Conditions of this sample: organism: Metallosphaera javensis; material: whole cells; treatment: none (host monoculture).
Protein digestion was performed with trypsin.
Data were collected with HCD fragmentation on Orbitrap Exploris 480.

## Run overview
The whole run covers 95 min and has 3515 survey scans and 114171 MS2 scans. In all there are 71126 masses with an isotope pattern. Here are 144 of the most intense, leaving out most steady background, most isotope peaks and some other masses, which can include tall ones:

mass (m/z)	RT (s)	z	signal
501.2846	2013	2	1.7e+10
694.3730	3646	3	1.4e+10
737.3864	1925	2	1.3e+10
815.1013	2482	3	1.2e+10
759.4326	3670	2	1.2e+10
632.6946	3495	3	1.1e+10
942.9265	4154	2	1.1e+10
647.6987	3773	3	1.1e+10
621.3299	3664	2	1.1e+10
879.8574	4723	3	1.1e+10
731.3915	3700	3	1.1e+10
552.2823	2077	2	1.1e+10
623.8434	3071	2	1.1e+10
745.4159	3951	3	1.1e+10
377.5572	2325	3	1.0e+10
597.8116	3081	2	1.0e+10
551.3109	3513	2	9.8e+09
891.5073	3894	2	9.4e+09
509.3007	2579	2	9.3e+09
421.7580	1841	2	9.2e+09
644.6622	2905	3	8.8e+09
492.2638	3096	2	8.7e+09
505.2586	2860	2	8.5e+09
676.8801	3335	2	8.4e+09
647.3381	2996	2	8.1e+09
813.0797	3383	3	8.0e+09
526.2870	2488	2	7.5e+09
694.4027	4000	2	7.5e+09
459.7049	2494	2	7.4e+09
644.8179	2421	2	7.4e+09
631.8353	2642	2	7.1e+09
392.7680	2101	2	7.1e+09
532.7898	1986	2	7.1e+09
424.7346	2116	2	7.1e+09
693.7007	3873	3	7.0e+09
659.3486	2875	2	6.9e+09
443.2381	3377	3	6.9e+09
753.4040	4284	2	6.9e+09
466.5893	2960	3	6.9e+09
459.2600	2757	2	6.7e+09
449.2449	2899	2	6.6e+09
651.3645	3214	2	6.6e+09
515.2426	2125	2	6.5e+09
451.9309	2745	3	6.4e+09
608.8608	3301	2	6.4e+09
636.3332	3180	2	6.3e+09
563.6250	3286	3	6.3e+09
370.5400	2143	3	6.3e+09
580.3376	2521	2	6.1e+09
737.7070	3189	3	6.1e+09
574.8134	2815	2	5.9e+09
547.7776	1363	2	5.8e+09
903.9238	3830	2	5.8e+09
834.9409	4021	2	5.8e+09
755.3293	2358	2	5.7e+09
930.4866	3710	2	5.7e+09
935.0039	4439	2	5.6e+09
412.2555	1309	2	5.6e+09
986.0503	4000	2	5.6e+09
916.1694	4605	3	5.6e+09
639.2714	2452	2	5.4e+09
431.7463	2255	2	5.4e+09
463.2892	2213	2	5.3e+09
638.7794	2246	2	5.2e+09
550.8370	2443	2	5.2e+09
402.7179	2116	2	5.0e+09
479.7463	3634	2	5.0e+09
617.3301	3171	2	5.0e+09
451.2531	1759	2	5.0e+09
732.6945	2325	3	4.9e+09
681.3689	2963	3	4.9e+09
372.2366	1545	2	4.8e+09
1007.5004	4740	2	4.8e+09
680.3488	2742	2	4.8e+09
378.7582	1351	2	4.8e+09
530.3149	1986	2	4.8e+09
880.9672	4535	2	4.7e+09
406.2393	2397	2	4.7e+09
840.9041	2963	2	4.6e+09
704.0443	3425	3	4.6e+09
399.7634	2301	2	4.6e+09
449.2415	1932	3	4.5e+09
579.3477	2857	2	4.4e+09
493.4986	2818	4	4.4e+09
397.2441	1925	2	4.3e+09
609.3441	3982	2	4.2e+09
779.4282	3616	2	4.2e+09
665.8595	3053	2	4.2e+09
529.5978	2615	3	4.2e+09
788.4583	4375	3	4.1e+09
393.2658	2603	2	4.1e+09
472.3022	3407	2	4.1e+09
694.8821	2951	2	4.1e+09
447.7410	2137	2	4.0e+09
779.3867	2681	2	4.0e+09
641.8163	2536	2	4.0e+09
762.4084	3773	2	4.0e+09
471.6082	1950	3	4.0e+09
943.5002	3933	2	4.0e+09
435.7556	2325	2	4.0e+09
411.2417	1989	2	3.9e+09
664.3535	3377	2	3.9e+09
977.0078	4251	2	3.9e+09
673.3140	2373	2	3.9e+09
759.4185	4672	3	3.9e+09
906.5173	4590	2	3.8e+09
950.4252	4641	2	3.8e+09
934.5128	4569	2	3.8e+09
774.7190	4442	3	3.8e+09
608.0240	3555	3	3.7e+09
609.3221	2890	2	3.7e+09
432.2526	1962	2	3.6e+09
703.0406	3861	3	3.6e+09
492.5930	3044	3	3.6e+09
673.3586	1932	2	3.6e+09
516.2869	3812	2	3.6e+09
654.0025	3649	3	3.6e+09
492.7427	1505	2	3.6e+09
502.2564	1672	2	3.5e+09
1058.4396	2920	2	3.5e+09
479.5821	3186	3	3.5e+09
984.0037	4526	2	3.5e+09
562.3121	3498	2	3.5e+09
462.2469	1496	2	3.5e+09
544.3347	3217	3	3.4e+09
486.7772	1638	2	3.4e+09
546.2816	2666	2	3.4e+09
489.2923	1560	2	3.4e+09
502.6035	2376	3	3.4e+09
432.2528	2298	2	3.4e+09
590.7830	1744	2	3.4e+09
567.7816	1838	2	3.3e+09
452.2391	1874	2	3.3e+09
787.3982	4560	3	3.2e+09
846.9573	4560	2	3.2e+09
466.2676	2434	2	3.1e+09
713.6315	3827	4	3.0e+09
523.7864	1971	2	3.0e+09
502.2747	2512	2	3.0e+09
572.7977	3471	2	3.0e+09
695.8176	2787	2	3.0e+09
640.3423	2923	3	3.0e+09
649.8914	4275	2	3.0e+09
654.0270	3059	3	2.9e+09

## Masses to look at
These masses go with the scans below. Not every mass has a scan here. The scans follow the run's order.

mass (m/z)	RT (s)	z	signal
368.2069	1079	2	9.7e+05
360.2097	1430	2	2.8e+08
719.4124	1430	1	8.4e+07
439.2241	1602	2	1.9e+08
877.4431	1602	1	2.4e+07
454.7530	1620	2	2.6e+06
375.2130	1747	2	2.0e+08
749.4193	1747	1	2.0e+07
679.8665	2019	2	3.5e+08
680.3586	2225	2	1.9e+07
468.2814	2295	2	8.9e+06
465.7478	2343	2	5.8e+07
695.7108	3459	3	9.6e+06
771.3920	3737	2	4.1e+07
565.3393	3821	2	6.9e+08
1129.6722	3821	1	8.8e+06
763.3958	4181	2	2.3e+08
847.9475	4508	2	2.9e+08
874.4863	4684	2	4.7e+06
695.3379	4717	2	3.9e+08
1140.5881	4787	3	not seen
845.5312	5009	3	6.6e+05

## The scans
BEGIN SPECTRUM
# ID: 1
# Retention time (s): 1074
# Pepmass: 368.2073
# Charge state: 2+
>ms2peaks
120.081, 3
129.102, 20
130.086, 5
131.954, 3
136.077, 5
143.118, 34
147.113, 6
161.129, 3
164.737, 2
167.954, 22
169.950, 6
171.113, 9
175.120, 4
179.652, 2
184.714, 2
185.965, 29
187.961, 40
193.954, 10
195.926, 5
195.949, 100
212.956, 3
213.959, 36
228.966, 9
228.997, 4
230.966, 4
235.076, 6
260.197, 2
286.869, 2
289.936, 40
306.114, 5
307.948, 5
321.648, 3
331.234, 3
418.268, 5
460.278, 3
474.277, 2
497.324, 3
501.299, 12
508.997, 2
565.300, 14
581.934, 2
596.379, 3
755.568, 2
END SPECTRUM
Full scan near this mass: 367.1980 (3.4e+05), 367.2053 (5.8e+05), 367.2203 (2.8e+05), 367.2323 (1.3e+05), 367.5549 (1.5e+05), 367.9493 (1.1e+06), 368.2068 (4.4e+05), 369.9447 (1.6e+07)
Proposed sequence: AVM[Oxidation]SAIK
Conf.: high, 99%
Runners-up: none found
Ions assigned: 143.12: a2 | 129.10: y1-H2O | 565.30: y5 | 501.30: y5-CH4SO | 171.11: b2 | 147.11: y1 | 130.09: y1-NH3 | 418.27: y4 | 331.23: y3 | 260.20: y2

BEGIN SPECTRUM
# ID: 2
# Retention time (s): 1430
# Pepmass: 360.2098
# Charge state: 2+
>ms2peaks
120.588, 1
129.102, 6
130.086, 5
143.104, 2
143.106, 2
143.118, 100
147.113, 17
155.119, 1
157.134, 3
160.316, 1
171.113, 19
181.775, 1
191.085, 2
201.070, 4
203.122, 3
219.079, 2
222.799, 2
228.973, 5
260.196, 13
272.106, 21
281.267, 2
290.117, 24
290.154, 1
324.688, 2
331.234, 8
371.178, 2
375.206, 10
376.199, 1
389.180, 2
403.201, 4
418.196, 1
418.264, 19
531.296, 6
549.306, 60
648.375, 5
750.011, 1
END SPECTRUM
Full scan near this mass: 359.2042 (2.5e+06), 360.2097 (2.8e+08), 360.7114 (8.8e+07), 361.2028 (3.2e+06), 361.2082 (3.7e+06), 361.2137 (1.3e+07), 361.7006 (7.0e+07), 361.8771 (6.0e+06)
Against scan 1, this peptide measures about 16.00 Da lighter. The peaks in common include that scan's b2, y1, y2, y3 and y4. Shifted by that mass: that scan's y5 to 549.31.
Proposed sequence: AVMSAIK
Conf.: high, 99%
Runners-up: none found
Ions assigned: 143.12: a2 | 549.31: y5 | 290.12: int MSA | 272.11: int MSA-H2O | 418.26: y4 | 171.11: b2 | 147.11: y1 | 260.20: y2 | 331.23: y3 | 531.30: y5-H2O | 129.10: y1-H2O | 130.09: y1-NH3 | 648.38: y6 | 403.20: int MSAI | 201.07: int MS-H2O | 219.08: int MS | 371.18: b4-H2O | 191.09: int MS-CO | 324.69: y6^2 | 389.18: b4

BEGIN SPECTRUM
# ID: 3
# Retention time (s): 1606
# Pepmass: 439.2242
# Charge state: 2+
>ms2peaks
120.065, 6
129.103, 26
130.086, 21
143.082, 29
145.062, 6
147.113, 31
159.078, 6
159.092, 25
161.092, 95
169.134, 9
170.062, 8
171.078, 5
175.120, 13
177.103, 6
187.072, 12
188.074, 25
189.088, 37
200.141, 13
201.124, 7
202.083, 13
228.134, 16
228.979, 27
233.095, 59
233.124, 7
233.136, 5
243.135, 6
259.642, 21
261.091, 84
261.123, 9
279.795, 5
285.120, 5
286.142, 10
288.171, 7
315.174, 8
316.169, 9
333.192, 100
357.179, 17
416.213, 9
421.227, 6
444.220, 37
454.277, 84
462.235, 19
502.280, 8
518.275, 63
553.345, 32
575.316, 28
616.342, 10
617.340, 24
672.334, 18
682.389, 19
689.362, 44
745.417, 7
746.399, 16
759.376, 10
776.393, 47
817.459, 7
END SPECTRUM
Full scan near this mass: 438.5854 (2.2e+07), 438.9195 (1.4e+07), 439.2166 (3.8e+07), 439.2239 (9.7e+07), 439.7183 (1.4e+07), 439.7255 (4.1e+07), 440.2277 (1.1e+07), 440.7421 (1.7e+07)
Proposed sequence: TSNLEWK
Conf.: high, 99%
Runners-up: none found
Ions assigned: 333.19: y2 | 161.09: a2 | 776.39: y6 | 689.36: y5 | 444.22: y3-H2O | 189.09: b2 | 147.11: y1 | 575.32: y4 | 129.10: y1-H2O | 159.09: imm(W) | 130.09: y1-NH3 | 462.24: y3 | 672.33: y5-NH3 | 357.18: int NLE | 228.13: int NL | 200.14: int NL-CO | 202.08: int SN | 416.21: b4 | 316.17: y2-NH3 | 243.14: int LE | 171.08: b2-H2O | 285.12: b3-H2O

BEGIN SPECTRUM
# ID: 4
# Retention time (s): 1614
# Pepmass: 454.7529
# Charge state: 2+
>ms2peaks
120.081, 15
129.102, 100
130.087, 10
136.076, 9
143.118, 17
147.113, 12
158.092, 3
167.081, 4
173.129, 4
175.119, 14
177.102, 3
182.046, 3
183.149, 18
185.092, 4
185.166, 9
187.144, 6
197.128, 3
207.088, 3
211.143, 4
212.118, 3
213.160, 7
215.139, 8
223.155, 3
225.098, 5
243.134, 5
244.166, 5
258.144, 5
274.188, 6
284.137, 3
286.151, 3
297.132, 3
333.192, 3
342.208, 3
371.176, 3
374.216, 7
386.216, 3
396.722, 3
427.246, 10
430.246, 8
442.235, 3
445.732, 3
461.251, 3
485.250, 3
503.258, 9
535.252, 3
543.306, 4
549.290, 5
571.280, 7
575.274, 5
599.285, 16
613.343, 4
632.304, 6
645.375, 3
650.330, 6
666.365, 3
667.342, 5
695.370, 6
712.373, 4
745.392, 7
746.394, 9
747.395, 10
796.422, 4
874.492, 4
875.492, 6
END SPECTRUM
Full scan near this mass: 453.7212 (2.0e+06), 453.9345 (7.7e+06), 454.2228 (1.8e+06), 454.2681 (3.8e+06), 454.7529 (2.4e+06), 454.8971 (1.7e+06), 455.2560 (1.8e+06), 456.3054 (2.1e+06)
Proposed sequence: ELVHPWK
Conf.: fairly high, 90%
Runners-up: none found
Ions assigned: 129.10: y1-H2O | 147.11: y1 | 130.09: y1-NH3 | 215.14: a2 | 430.25: y3 | 549.29: y4-H2O | 243.13: b2 | 333.19: y2 | 461.25: b4-H2O

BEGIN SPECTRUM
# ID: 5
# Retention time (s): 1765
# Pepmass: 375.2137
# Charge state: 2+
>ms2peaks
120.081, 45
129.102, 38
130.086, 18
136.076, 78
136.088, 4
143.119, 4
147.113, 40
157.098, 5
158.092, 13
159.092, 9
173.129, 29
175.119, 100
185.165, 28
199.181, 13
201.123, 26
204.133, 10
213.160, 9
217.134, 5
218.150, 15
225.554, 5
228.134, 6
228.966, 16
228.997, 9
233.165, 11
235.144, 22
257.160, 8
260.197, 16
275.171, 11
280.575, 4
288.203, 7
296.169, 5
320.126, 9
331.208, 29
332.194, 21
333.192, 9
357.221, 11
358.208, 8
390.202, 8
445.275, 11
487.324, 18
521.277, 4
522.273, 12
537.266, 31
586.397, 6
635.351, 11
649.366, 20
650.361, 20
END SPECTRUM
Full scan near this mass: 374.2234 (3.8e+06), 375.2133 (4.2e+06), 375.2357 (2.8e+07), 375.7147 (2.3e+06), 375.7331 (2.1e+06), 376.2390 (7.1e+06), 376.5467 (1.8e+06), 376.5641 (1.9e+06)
Proposed sequence: VLFGDAK
Conf.: fairly high, 85%
Runners-up: none found
Ions assigned: 120.08: imm(F) | 147.11: y1 | 129.10: y1-H2O | 537.27: y5 | 185.17: a2 | 201.12: y2-NH3 | 130.09: y1-NH3 | 218.15: y2 | 320.13: int FGD | 213.16: b2 | 390.20: y4

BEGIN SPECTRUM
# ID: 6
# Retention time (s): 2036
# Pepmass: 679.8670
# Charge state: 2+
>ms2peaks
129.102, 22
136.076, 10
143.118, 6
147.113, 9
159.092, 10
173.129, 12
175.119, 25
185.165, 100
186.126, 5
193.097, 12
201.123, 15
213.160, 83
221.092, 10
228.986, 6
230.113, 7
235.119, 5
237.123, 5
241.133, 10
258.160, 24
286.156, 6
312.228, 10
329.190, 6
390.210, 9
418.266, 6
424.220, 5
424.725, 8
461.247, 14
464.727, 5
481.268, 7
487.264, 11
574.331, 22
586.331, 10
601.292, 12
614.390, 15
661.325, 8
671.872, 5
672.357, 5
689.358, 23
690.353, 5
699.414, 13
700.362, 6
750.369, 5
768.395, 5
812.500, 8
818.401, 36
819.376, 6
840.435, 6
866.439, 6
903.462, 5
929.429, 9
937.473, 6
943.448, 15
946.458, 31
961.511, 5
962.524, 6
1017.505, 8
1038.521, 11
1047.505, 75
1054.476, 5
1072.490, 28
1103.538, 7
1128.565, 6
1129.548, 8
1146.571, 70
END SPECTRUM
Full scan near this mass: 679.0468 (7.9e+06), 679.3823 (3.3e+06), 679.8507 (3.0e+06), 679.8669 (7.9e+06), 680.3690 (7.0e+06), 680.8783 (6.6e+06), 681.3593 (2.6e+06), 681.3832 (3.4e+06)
Proposed sequence: VIVTQEDLATNR
Conf.: high, 99%
Runners-up: none found
Ions assigned: 185.17: a2 | 213.16: b2 | 1047.51: y9 | 1146.57: y10 | 818.40: y7 | 946.46: y8 | 175.12: y1 | 689.36: y6 | 574.33: y5 | 201.12: int VT | 461.25: y4 | 173.13: int VT-CO | 312.23: b3 | 390.21: y3 | 929.43: y8-NH3 | 1129.55: y10-NH3 | 230.11: int TQ | 1128.57: y10-H2O | 464.73: y8-H2O^2

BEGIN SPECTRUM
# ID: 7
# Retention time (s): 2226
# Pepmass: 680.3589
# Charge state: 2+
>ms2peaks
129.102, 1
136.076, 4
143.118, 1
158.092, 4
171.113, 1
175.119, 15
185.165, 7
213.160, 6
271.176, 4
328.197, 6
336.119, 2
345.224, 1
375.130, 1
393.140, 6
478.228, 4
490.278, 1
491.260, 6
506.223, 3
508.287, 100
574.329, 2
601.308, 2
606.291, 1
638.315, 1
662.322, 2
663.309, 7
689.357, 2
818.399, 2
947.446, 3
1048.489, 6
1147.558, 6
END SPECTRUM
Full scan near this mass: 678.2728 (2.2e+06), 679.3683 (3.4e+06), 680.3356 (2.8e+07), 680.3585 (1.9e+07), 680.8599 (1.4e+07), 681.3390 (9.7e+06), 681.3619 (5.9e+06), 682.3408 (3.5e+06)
Relative to scan 6, the neutral mass is about 0.98 Da heavier. Shared peaks include scan 6's b2, y1, y5, y6 and y7. Moved by the same mass: scan 6's y8 to 947.45, y9 to 1048.49, y10 to 1147.56.
Proposed sequence: VIVTQ[Deamidated]EDLATNR
Conf.: high, 99%
Runners-up: none found
Ions assigned: 175.12: y1 | 185.17: a2 | 1048.49: y9 | 1147.56: y10 | 213.16: b2 | 158.09: y1-NH3 | 947.45: y8 | 818.40: y7 | 689.36: y6 | 574.33: y5

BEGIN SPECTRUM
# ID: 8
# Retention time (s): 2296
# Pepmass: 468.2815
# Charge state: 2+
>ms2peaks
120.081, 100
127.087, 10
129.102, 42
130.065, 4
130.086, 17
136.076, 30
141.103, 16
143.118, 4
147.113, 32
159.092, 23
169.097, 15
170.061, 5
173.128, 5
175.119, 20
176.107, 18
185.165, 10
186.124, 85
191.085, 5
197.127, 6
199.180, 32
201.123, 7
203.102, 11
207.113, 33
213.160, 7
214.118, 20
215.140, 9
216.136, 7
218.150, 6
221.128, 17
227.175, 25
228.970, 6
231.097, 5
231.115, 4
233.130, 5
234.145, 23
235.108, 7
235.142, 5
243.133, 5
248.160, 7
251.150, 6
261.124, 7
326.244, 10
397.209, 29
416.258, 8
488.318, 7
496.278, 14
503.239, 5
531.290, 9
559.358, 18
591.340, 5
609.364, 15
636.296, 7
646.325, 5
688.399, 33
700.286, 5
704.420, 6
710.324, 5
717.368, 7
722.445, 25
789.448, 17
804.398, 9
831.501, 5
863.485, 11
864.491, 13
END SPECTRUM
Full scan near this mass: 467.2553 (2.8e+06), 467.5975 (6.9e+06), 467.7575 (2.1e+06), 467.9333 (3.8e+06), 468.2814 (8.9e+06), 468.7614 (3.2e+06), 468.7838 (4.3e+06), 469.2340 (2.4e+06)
Proposed sequence: NVLLVYSK
Conf.: high, 99%
Runners-up: none found
Ions assigned: 186.12: a2 | 129.10: y1-H2O | 147.11: y1 | 136.08: imm(Y) | 397.21: y3 | 722.45: y6 | 234.15: y2 | 214.12: b2 | 130.09: y1-NH3 | 789.45: b7 | 609.36: y5 | 496.28: y4 | 326.24: int VLL | 216.14: y2-H2O

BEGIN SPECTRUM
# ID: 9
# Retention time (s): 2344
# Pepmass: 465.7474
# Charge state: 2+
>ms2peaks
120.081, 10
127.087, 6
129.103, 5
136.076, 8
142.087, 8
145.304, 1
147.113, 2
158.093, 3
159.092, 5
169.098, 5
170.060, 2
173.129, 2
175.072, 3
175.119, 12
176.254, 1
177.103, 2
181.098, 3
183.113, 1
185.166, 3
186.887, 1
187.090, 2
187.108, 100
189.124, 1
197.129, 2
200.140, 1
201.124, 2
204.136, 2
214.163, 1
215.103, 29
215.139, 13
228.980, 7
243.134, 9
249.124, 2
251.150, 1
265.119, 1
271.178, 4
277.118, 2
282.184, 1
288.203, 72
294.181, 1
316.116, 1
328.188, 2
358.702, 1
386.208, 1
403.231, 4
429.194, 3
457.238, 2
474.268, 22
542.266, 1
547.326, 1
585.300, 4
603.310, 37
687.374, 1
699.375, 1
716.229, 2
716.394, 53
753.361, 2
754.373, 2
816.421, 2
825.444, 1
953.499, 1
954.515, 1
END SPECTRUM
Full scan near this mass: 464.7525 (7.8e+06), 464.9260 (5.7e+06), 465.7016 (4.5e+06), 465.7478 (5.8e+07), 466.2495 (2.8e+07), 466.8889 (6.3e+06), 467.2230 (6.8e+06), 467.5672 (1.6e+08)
Proposed sequence: DVLEADIR
Conf.: high, 99%
Runners-up: none found
Ions assigned: 187.11: a2 | 288.20: y2 | 716.39: y6 | 603.31: y5 | 215.10: b2 | 474.27: y4 | 215.14: int LE-CO | 175.12: y1 | 243.13: int LE | 271.18: y2-NH3 | 585.30: y5-H2O | 403.23: y3 | 158.09: y1-NH3 | 328.19: b3 | 386.21: y3-NH3 | 316.12: int EAD | 699.38: y6-NH3 | 358.70: y6^2

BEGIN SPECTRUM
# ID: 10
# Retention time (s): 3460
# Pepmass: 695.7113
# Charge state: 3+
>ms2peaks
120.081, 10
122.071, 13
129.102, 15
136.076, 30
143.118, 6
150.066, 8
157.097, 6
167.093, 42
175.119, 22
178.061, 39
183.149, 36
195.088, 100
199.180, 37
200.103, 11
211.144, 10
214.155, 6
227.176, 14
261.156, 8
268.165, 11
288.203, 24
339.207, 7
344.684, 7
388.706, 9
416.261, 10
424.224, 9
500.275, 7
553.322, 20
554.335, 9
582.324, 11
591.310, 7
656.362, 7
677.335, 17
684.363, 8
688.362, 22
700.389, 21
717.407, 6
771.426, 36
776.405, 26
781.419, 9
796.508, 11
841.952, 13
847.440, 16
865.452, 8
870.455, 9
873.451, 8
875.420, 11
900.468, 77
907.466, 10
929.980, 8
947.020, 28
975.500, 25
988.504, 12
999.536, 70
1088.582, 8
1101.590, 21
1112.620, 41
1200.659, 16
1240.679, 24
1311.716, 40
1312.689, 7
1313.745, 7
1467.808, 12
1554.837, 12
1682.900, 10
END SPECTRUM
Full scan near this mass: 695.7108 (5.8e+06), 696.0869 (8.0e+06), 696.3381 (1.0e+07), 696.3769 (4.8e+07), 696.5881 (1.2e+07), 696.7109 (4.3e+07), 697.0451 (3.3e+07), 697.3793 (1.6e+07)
Proposed sequence: LSVDDRWVIVEAYFKSR picked at isotope +2
Conf.: medium, 75%
Runners-up: none found
Ions assigned: 900.47: y7 | 999.54: y8 | 1112.62: y9 | 771.43: y6 | 136.08: imm(Y) | 175.12: y1 | 700.39: y5 | 847.44: b14^2 | 120.08: imm(F) | 500.28: y8^2 | 1312.69: b11

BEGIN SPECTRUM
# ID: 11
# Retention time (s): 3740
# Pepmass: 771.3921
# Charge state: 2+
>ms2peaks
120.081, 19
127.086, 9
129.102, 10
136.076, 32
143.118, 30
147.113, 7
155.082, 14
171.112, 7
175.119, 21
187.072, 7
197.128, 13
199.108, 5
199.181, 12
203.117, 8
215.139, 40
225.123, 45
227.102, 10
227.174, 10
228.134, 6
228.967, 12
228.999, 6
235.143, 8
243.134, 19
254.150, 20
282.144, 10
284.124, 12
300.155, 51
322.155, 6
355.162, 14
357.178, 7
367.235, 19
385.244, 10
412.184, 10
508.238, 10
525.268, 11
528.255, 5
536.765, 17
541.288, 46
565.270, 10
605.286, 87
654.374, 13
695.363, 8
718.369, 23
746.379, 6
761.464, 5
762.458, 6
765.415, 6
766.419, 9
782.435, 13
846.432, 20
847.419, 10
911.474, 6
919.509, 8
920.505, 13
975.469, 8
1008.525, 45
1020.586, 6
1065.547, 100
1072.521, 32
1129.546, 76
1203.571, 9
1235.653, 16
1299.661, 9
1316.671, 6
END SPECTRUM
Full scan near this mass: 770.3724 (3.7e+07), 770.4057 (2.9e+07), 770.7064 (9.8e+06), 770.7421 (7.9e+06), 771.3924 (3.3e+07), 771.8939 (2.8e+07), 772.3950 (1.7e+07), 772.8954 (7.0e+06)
Proposed sequence: ELGIGPEQLPWM[Oxidation]R
Conf.: high, 99%
Runners-up: none found
Ions assigned: 1065.55: y9-CH4SO | 605.29: y4 | 1129.55: y9 | 300.16: b3 | 541.29: y4-CH4SO | 225.12: b2-H2O | 1008.53: y8-CH4SO | 215.14: a2 | 1072.52: y8 | 143.12: int LG-CO | 718.37: y5 | 175.12: y1 | 846.43: y6 | 243.13: b2 | 536.77: y8^2 | 1235.65: y11-CH4SO | 355.16: int PEQ | 155.08: int GP | 782.44: y6-CH4SO | 654.37: y5-CH4SO | 284.12: int GPE | 508.24: y3 | 227.10: int PE | 282.14: b3-H2O | 565.27: y9^2 | 412.18: int GPEQ | 1299.66: y11 | 127.09: int GP-CO | 975.47: y7 | 171.11: int LG | 322.16: y2 | 228.13: int GIG | 911.47: y7-CH4SO | 199.11: int PE-CO | 528.26: y8-NH3^2

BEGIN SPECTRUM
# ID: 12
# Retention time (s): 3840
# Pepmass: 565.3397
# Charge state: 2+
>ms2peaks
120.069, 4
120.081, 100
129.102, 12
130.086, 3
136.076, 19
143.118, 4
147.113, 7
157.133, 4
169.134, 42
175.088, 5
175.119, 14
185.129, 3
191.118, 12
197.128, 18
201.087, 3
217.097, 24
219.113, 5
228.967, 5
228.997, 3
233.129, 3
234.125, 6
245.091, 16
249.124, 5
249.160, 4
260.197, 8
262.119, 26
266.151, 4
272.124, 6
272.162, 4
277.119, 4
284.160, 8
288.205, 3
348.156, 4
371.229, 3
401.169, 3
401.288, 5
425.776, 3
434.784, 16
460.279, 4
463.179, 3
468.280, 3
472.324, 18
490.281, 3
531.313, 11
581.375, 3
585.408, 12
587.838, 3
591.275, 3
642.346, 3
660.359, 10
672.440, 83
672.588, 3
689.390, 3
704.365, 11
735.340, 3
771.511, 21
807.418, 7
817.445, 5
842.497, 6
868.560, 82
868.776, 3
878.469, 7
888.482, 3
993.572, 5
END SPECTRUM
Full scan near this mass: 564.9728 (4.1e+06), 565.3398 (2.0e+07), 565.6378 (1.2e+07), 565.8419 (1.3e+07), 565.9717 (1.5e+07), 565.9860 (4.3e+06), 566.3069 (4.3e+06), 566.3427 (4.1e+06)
Proposed sequence: FNPVSLAILR
Conf.: high, 99%
Runners-up: none found
Ions assigned: 120.08: imm(F) | 672.44: y6 | 868.56: y8 | 169.13: int PV-CO | 262.12: b2 | 771.51: y7 | 197.13: int PV | 472.32: y4 | 434.78: y8^2 | 245.09: b2-NH3 | 175.12: y1 | 585.41: y5 | 284.16: int PVS | 234.13: a2 | 401.29: y3 | 272.16: int SLA | 266.15: int PVS-H2O | 157.13: int LA-CO | 425.78: y8-H2O^2 | 468.28: int PVSLA | 371.23: int VSLA | 288.21: y2 | 185.13: int LA
Likely also present: LKDFEAIAFEAAELK (3+), giving 147.11: y1 | 260.20: y2 | 460.28: y4 | 531.31: y5 | 660.36: y6 | 704.37: b6 | 817.45: b7 | 888.48: b8

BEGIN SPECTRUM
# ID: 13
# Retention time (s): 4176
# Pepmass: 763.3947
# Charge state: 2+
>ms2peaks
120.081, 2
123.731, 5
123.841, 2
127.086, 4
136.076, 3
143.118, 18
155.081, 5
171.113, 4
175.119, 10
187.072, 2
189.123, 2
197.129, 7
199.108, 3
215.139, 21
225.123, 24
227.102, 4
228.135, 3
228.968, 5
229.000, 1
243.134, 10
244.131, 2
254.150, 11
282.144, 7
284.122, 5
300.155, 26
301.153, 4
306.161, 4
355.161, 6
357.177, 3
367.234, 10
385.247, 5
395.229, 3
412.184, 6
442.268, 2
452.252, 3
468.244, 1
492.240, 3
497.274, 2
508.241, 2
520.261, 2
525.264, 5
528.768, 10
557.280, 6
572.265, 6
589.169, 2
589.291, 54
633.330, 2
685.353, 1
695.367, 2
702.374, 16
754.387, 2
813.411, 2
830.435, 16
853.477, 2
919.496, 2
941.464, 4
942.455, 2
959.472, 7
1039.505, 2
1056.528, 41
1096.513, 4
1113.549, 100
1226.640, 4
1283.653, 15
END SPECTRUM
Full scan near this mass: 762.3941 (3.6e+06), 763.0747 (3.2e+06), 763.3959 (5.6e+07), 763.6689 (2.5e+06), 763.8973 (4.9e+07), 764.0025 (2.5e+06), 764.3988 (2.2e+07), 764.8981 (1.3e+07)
Against scan 11, this peptide measures about 15.99 Da lighter. Shared peaks include scan 11's b2, b3 and y1. Shifted by that mass: scan 11's y2 to 306.16, y3 to 492.24, y4 to 589.29, y5 to 702.37, y6 to 830.44.
Proposed sequence: ELGIGPEQLPWMR
Conf.: high, 99%
Runners-up: none found
Ions assigned: 1113.55: y9 | 589.29: y4 | 1056.53: y8 | 300.16: b3 | 225.12: b2-H2O | 215.14: a2 | 143.12: int LG-CO | 830.44: y6 | 702.37: y5 | 1283.65: y11 | 243.13: b2 | 528.77: y8^2 | 175.12: y1 | 282.14: b3-H2O | 959.47: y7 | 557.28: y9^2 | 355.16: int PEQ | 412.18: int GPEQ | 572.27: y4-NH3 | 284.12: int GPE | 155.08: int GP | 127.09: int GP-CO | 227.10: int PE | 1096.51: y9-NH3 | 1226.64: y10 | 171.11: int LG | 306.16: y2 | 941.46: y7-H2O | 492.24: y3 | 395.23: b4-H2O | 228.14: int GIG | 199.11: int PE-CO | 452.25: b5-H2O | 942.46: y7-NH3 | 633.33: y11-H2O^2 | 813.41: y6-NH3 | 1039.51: y8-NH3 | 919.50: b9-H2O | 754.39: precursor-H2O^2 | 468.24: int PEQL | 685.35: y5-NH3

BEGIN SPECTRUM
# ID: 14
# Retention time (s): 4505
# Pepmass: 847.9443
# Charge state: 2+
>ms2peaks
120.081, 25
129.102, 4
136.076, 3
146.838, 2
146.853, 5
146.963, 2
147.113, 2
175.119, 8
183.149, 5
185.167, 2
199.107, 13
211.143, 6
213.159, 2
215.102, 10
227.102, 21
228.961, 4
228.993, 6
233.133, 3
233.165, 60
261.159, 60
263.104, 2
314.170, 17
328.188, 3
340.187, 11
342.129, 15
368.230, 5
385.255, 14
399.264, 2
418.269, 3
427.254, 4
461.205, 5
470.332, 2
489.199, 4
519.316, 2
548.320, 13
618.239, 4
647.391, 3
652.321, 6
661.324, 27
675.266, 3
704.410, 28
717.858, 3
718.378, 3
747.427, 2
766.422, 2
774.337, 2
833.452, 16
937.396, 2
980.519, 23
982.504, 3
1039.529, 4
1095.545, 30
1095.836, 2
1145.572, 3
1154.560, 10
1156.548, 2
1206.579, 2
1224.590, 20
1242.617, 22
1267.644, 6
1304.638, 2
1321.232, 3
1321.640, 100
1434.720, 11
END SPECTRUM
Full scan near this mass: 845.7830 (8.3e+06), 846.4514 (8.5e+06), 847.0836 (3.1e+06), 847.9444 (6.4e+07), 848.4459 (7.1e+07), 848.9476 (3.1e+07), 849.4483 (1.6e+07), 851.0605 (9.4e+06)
Proposed sequence: LFLPEDFEGVYPLR
Conf.: high, 99%
Runners-up: none found
Ions assigned: 1321.64: y11 | 233.17: a2 | 261.16: b2 | 1095.55: y9 | 704.41: y6 | 661.32: y11^2 | 120.08: imm(F) | 980.52: y8 | 227.10: int PE | 1224.59: y10 | 833.45: y7 | 342.13: int PED | 385.26: y3 | 199.11: int PE-CO | 548.32: y4 | 340.19: int LPE | 1434.72: y12 | 175.12: y1 | 211.14: int LP | 652.32: y11-H2O^2 | 183.15: int LP-CO | 368.23: y3-NH3 | 618.24: int PEDFE | 489.20: int PEDF | 136.08: imm(Y) | 647.39: y5 | 675.27: int PEDFEG | 1206.58: y10-H2O | 263.10: int DF
Likely also present: VDVLIDYEDLTSLAK (2+), giving 147.11: y1 | 215.10: b2 | 314.17: b3 | 418.27: y4 | 427.25: b4 | 519.32: y5 | 747.43: y7 | 1039.53: y9 | 1154.56: y10 | 1267.64: y11

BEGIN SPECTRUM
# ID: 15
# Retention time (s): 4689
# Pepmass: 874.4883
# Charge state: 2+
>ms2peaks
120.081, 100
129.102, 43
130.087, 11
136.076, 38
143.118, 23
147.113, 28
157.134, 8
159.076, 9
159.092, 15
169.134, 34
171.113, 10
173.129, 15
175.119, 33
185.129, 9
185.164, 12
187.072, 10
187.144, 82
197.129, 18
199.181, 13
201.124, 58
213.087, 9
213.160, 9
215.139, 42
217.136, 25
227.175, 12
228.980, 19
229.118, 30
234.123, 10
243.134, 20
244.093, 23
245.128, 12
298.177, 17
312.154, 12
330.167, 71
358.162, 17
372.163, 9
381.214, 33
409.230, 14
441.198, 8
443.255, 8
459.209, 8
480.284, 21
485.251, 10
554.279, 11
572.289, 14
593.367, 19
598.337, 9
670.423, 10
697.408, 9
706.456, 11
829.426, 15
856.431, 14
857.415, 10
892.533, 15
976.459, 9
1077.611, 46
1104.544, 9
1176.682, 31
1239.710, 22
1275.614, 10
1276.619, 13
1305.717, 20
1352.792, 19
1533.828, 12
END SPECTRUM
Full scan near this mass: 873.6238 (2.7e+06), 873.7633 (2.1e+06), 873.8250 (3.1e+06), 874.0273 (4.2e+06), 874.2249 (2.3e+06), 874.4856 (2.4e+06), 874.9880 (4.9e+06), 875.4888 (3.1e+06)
Proposed sequence: TLDLEVGQWLLVSFK
Conf.: high, 99%
Runners-up: none found
Ions assigned: 120.08: imm(F) | 187.14: a2 | 330.17: b3 | 201.12: int LD-CO | 1077.61: y9 | 129.10: y1-H2O | 215.14: b2 | 381.21: y3 | 1176.68: y10 | 229.12: int LD | 147.11: y1 | 480.28: y4 | 243.13: int LE | 1305.72: y11 | 593.37: y5 | 197.13: b2-H2O | 358.16: int DLE | 159.09: imm(W) | 892.53: y7 | 856.43: b8 | 572.29: b5 | 199.18: int LL-CO | 312.15: b3-H2O | 227.18: int LL | 1533.83: y13 | 185.16: int LV-CO | 130.09: y1-NH3 | 554.28: b5-H2O | 706.46: y6 | 485.25: int GQWL | 213.16: int LV | 443.26: b4

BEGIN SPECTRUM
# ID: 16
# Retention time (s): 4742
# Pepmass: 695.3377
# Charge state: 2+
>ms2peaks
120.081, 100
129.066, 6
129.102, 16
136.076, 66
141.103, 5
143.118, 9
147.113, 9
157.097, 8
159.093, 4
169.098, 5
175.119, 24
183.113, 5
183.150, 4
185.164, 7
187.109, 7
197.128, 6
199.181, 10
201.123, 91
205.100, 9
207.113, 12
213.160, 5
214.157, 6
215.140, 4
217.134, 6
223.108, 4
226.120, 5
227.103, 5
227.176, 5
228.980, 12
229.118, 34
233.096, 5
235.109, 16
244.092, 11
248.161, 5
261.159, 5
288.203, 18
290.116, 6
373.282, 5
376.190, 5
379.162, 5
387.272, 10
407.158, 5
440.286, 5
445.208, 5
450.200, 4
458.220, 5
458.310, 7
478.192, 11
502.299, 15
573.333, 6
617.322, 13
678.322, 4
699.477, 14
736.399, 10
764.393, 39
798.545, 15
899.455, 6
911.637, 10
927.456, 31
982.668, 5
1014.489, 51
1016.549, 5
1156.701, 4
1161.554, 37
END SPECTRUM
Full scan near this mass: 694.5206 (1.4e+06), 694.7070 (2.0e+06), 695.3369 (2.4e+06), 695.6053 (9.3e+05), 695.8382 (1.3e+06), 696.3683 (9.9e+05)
Proposed sequence: DIFSYFDDLVR
Conf.: high, 99%
Runners-up: none found
Ions assigned: 120.08: imm(F) | 201.12: a2 | 136.08: imm(Y) | 1014.49: y8 | 764.39: y6 | 1161.55: y9 | 229.12: b2 | 927.46: y7 | 175.12: y1 | 235.11: int FS | 502.30: y4 | 617.32: y5 | 207.11: int FS-CO | 387.27: y3 | 185.16: int LV-CO | 445.21: b4-H2O | 213.16: int LV | 261.16: int IF | 376.19: b3

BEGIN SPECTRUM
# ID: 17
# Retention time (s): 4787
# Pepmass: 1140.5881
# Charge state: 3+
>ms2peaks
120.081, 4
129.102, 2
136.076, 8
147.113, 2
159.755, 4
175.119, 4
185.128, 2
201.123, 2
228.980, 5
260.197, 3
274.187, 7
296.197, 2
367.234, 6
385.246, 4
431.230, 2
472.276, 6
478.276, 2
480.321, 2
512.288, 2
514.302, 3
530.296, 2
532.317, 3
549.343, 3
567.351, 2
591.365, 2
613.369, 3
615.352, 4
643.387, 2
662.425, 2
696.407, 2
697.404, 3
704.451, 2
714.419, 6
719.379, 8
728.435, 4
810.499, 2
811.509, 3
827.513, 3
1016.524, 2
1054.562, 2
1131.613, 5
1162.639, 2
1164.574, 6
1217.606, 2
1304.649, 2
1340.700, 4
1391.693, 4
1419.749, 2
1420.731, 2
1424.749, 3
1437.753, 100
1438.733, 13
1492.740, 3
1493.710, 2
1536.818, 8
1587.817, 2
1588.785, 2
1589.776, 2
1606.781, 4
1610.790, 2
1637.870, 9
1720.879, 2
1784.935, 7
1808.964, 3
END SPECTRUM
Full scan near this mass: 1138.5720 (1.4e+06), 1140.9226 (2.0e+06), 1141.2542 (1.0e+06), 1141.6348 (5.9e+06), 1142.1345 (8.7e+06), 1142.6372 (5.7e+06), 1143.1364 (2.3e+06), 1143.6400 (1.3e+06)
Proposed sequence: NIHLILTLDEFDYLINTSSYEDIYFLVR
Conf.: high, 99%
Runners-up: none found
Ions assigned: 136.08: imm(Y) | 274.19: y2 | 120.08: imm(F) | 175.12: y1 | 1606.78: y13 | 1391.69: y11 | 1424.75: b12 | 697.40: y5 | 1492.74: y12 | 1217.61: y9 | 1304.65: y10 | 1589.78: y13-NH3 | 591.37: b5 | 810.50: y6 | 704.45: b6 | 478.28: b4 | 1162.64: b10 | 1588.79: y13-H2O | 1587.82: b13 | 1054.56: y8

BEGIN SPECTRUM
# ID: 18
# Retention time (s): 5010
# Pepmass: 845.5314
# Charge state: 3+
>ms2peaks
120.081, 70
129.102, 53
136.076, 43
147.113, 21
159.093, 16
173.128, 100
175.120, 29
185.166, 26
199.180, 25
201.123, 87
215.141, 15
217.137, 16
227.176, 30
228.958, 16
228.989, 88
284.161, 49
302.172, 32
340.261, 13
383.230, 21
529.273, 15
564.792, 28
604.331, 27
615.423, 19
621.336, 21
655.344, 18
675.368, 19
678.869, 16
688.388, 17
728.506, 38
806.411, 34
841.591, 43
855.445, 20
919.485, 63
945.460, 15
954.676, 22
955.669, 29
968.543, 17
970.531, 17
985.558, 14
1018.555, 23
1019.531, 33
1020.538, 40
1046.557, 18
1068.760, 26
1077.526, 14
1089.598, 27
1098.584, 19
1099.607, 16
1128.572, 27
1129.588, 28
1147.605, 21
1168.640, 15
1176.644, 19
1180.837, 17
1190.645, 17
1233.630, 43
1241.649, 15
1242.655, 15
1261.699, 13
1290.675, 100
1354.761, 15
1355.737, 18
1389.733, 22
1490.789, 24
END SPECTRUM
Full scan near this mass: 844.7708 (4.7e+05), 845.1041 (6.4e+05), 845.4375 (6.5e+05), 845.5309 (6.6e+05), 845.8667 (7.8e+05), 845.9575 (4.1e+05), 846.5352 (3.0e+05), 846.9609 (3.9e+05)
Proposed sequence: SFKFSSPYLAILLILIILTRLI
Conf.: fairly high, 90%
Runners-up: none found
Ions assigned: 120.08: imm(F) | 136.08: imm(Y) | 841.59: y7 | 728.51: y6 | 227.18: y2-H2O | 564.79: b10^2 | 1128.57: b10 | 954.68: y8 | 621.34: b11^2 | 615.42: y5 | 1180.84: y10 | 1242.66: b11+i | 1241.65: b11 | 529.27: b9^2 | 1354.76: b12

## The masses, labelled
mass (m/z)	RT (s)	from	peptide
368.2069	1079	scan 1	AVM[Oxidation]SAIK
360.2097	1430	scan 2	AVMSAIK
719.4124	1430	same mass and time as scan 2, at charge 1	AVMSAIK
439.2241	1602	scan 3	TSNLEWK
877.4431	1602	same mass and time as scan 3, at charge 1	TSNLEWK
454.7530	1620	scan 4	ELVHPWK
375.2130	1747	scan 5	VLFGDAK
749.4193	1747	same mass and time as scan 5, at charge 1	VLFGDAK
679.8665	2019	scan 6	VIVTQEDLATNR
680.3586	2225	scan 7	VIVTQ[Deamidated]EDLATNR
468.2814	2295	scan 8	NVLLVYSK
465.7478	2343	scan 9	DVLEADIR
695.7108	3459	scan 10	LSVDDRWVIVEAYFKSR picked at isotope +2 (uncertain)
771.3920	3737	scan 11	ELGIGPEQLPWM[Oxidation]R
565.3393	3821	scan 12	FNPVSLAILR
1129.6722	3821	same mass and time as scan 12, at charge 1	FNPVSLAILR
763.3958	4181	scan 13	ELGIGPEQLPWMR
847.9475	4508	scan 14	LFLPEDFEGVYPLR
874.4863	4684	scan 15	TLDLEVGQWLLVSFK
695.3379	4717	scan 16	DIFSYFDDLVR
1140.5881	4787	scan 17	NIHLILTLDEFDYLINTSSYEDIYFLVR
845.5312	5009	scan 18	SFKFSSPYLAILLILIILTRLI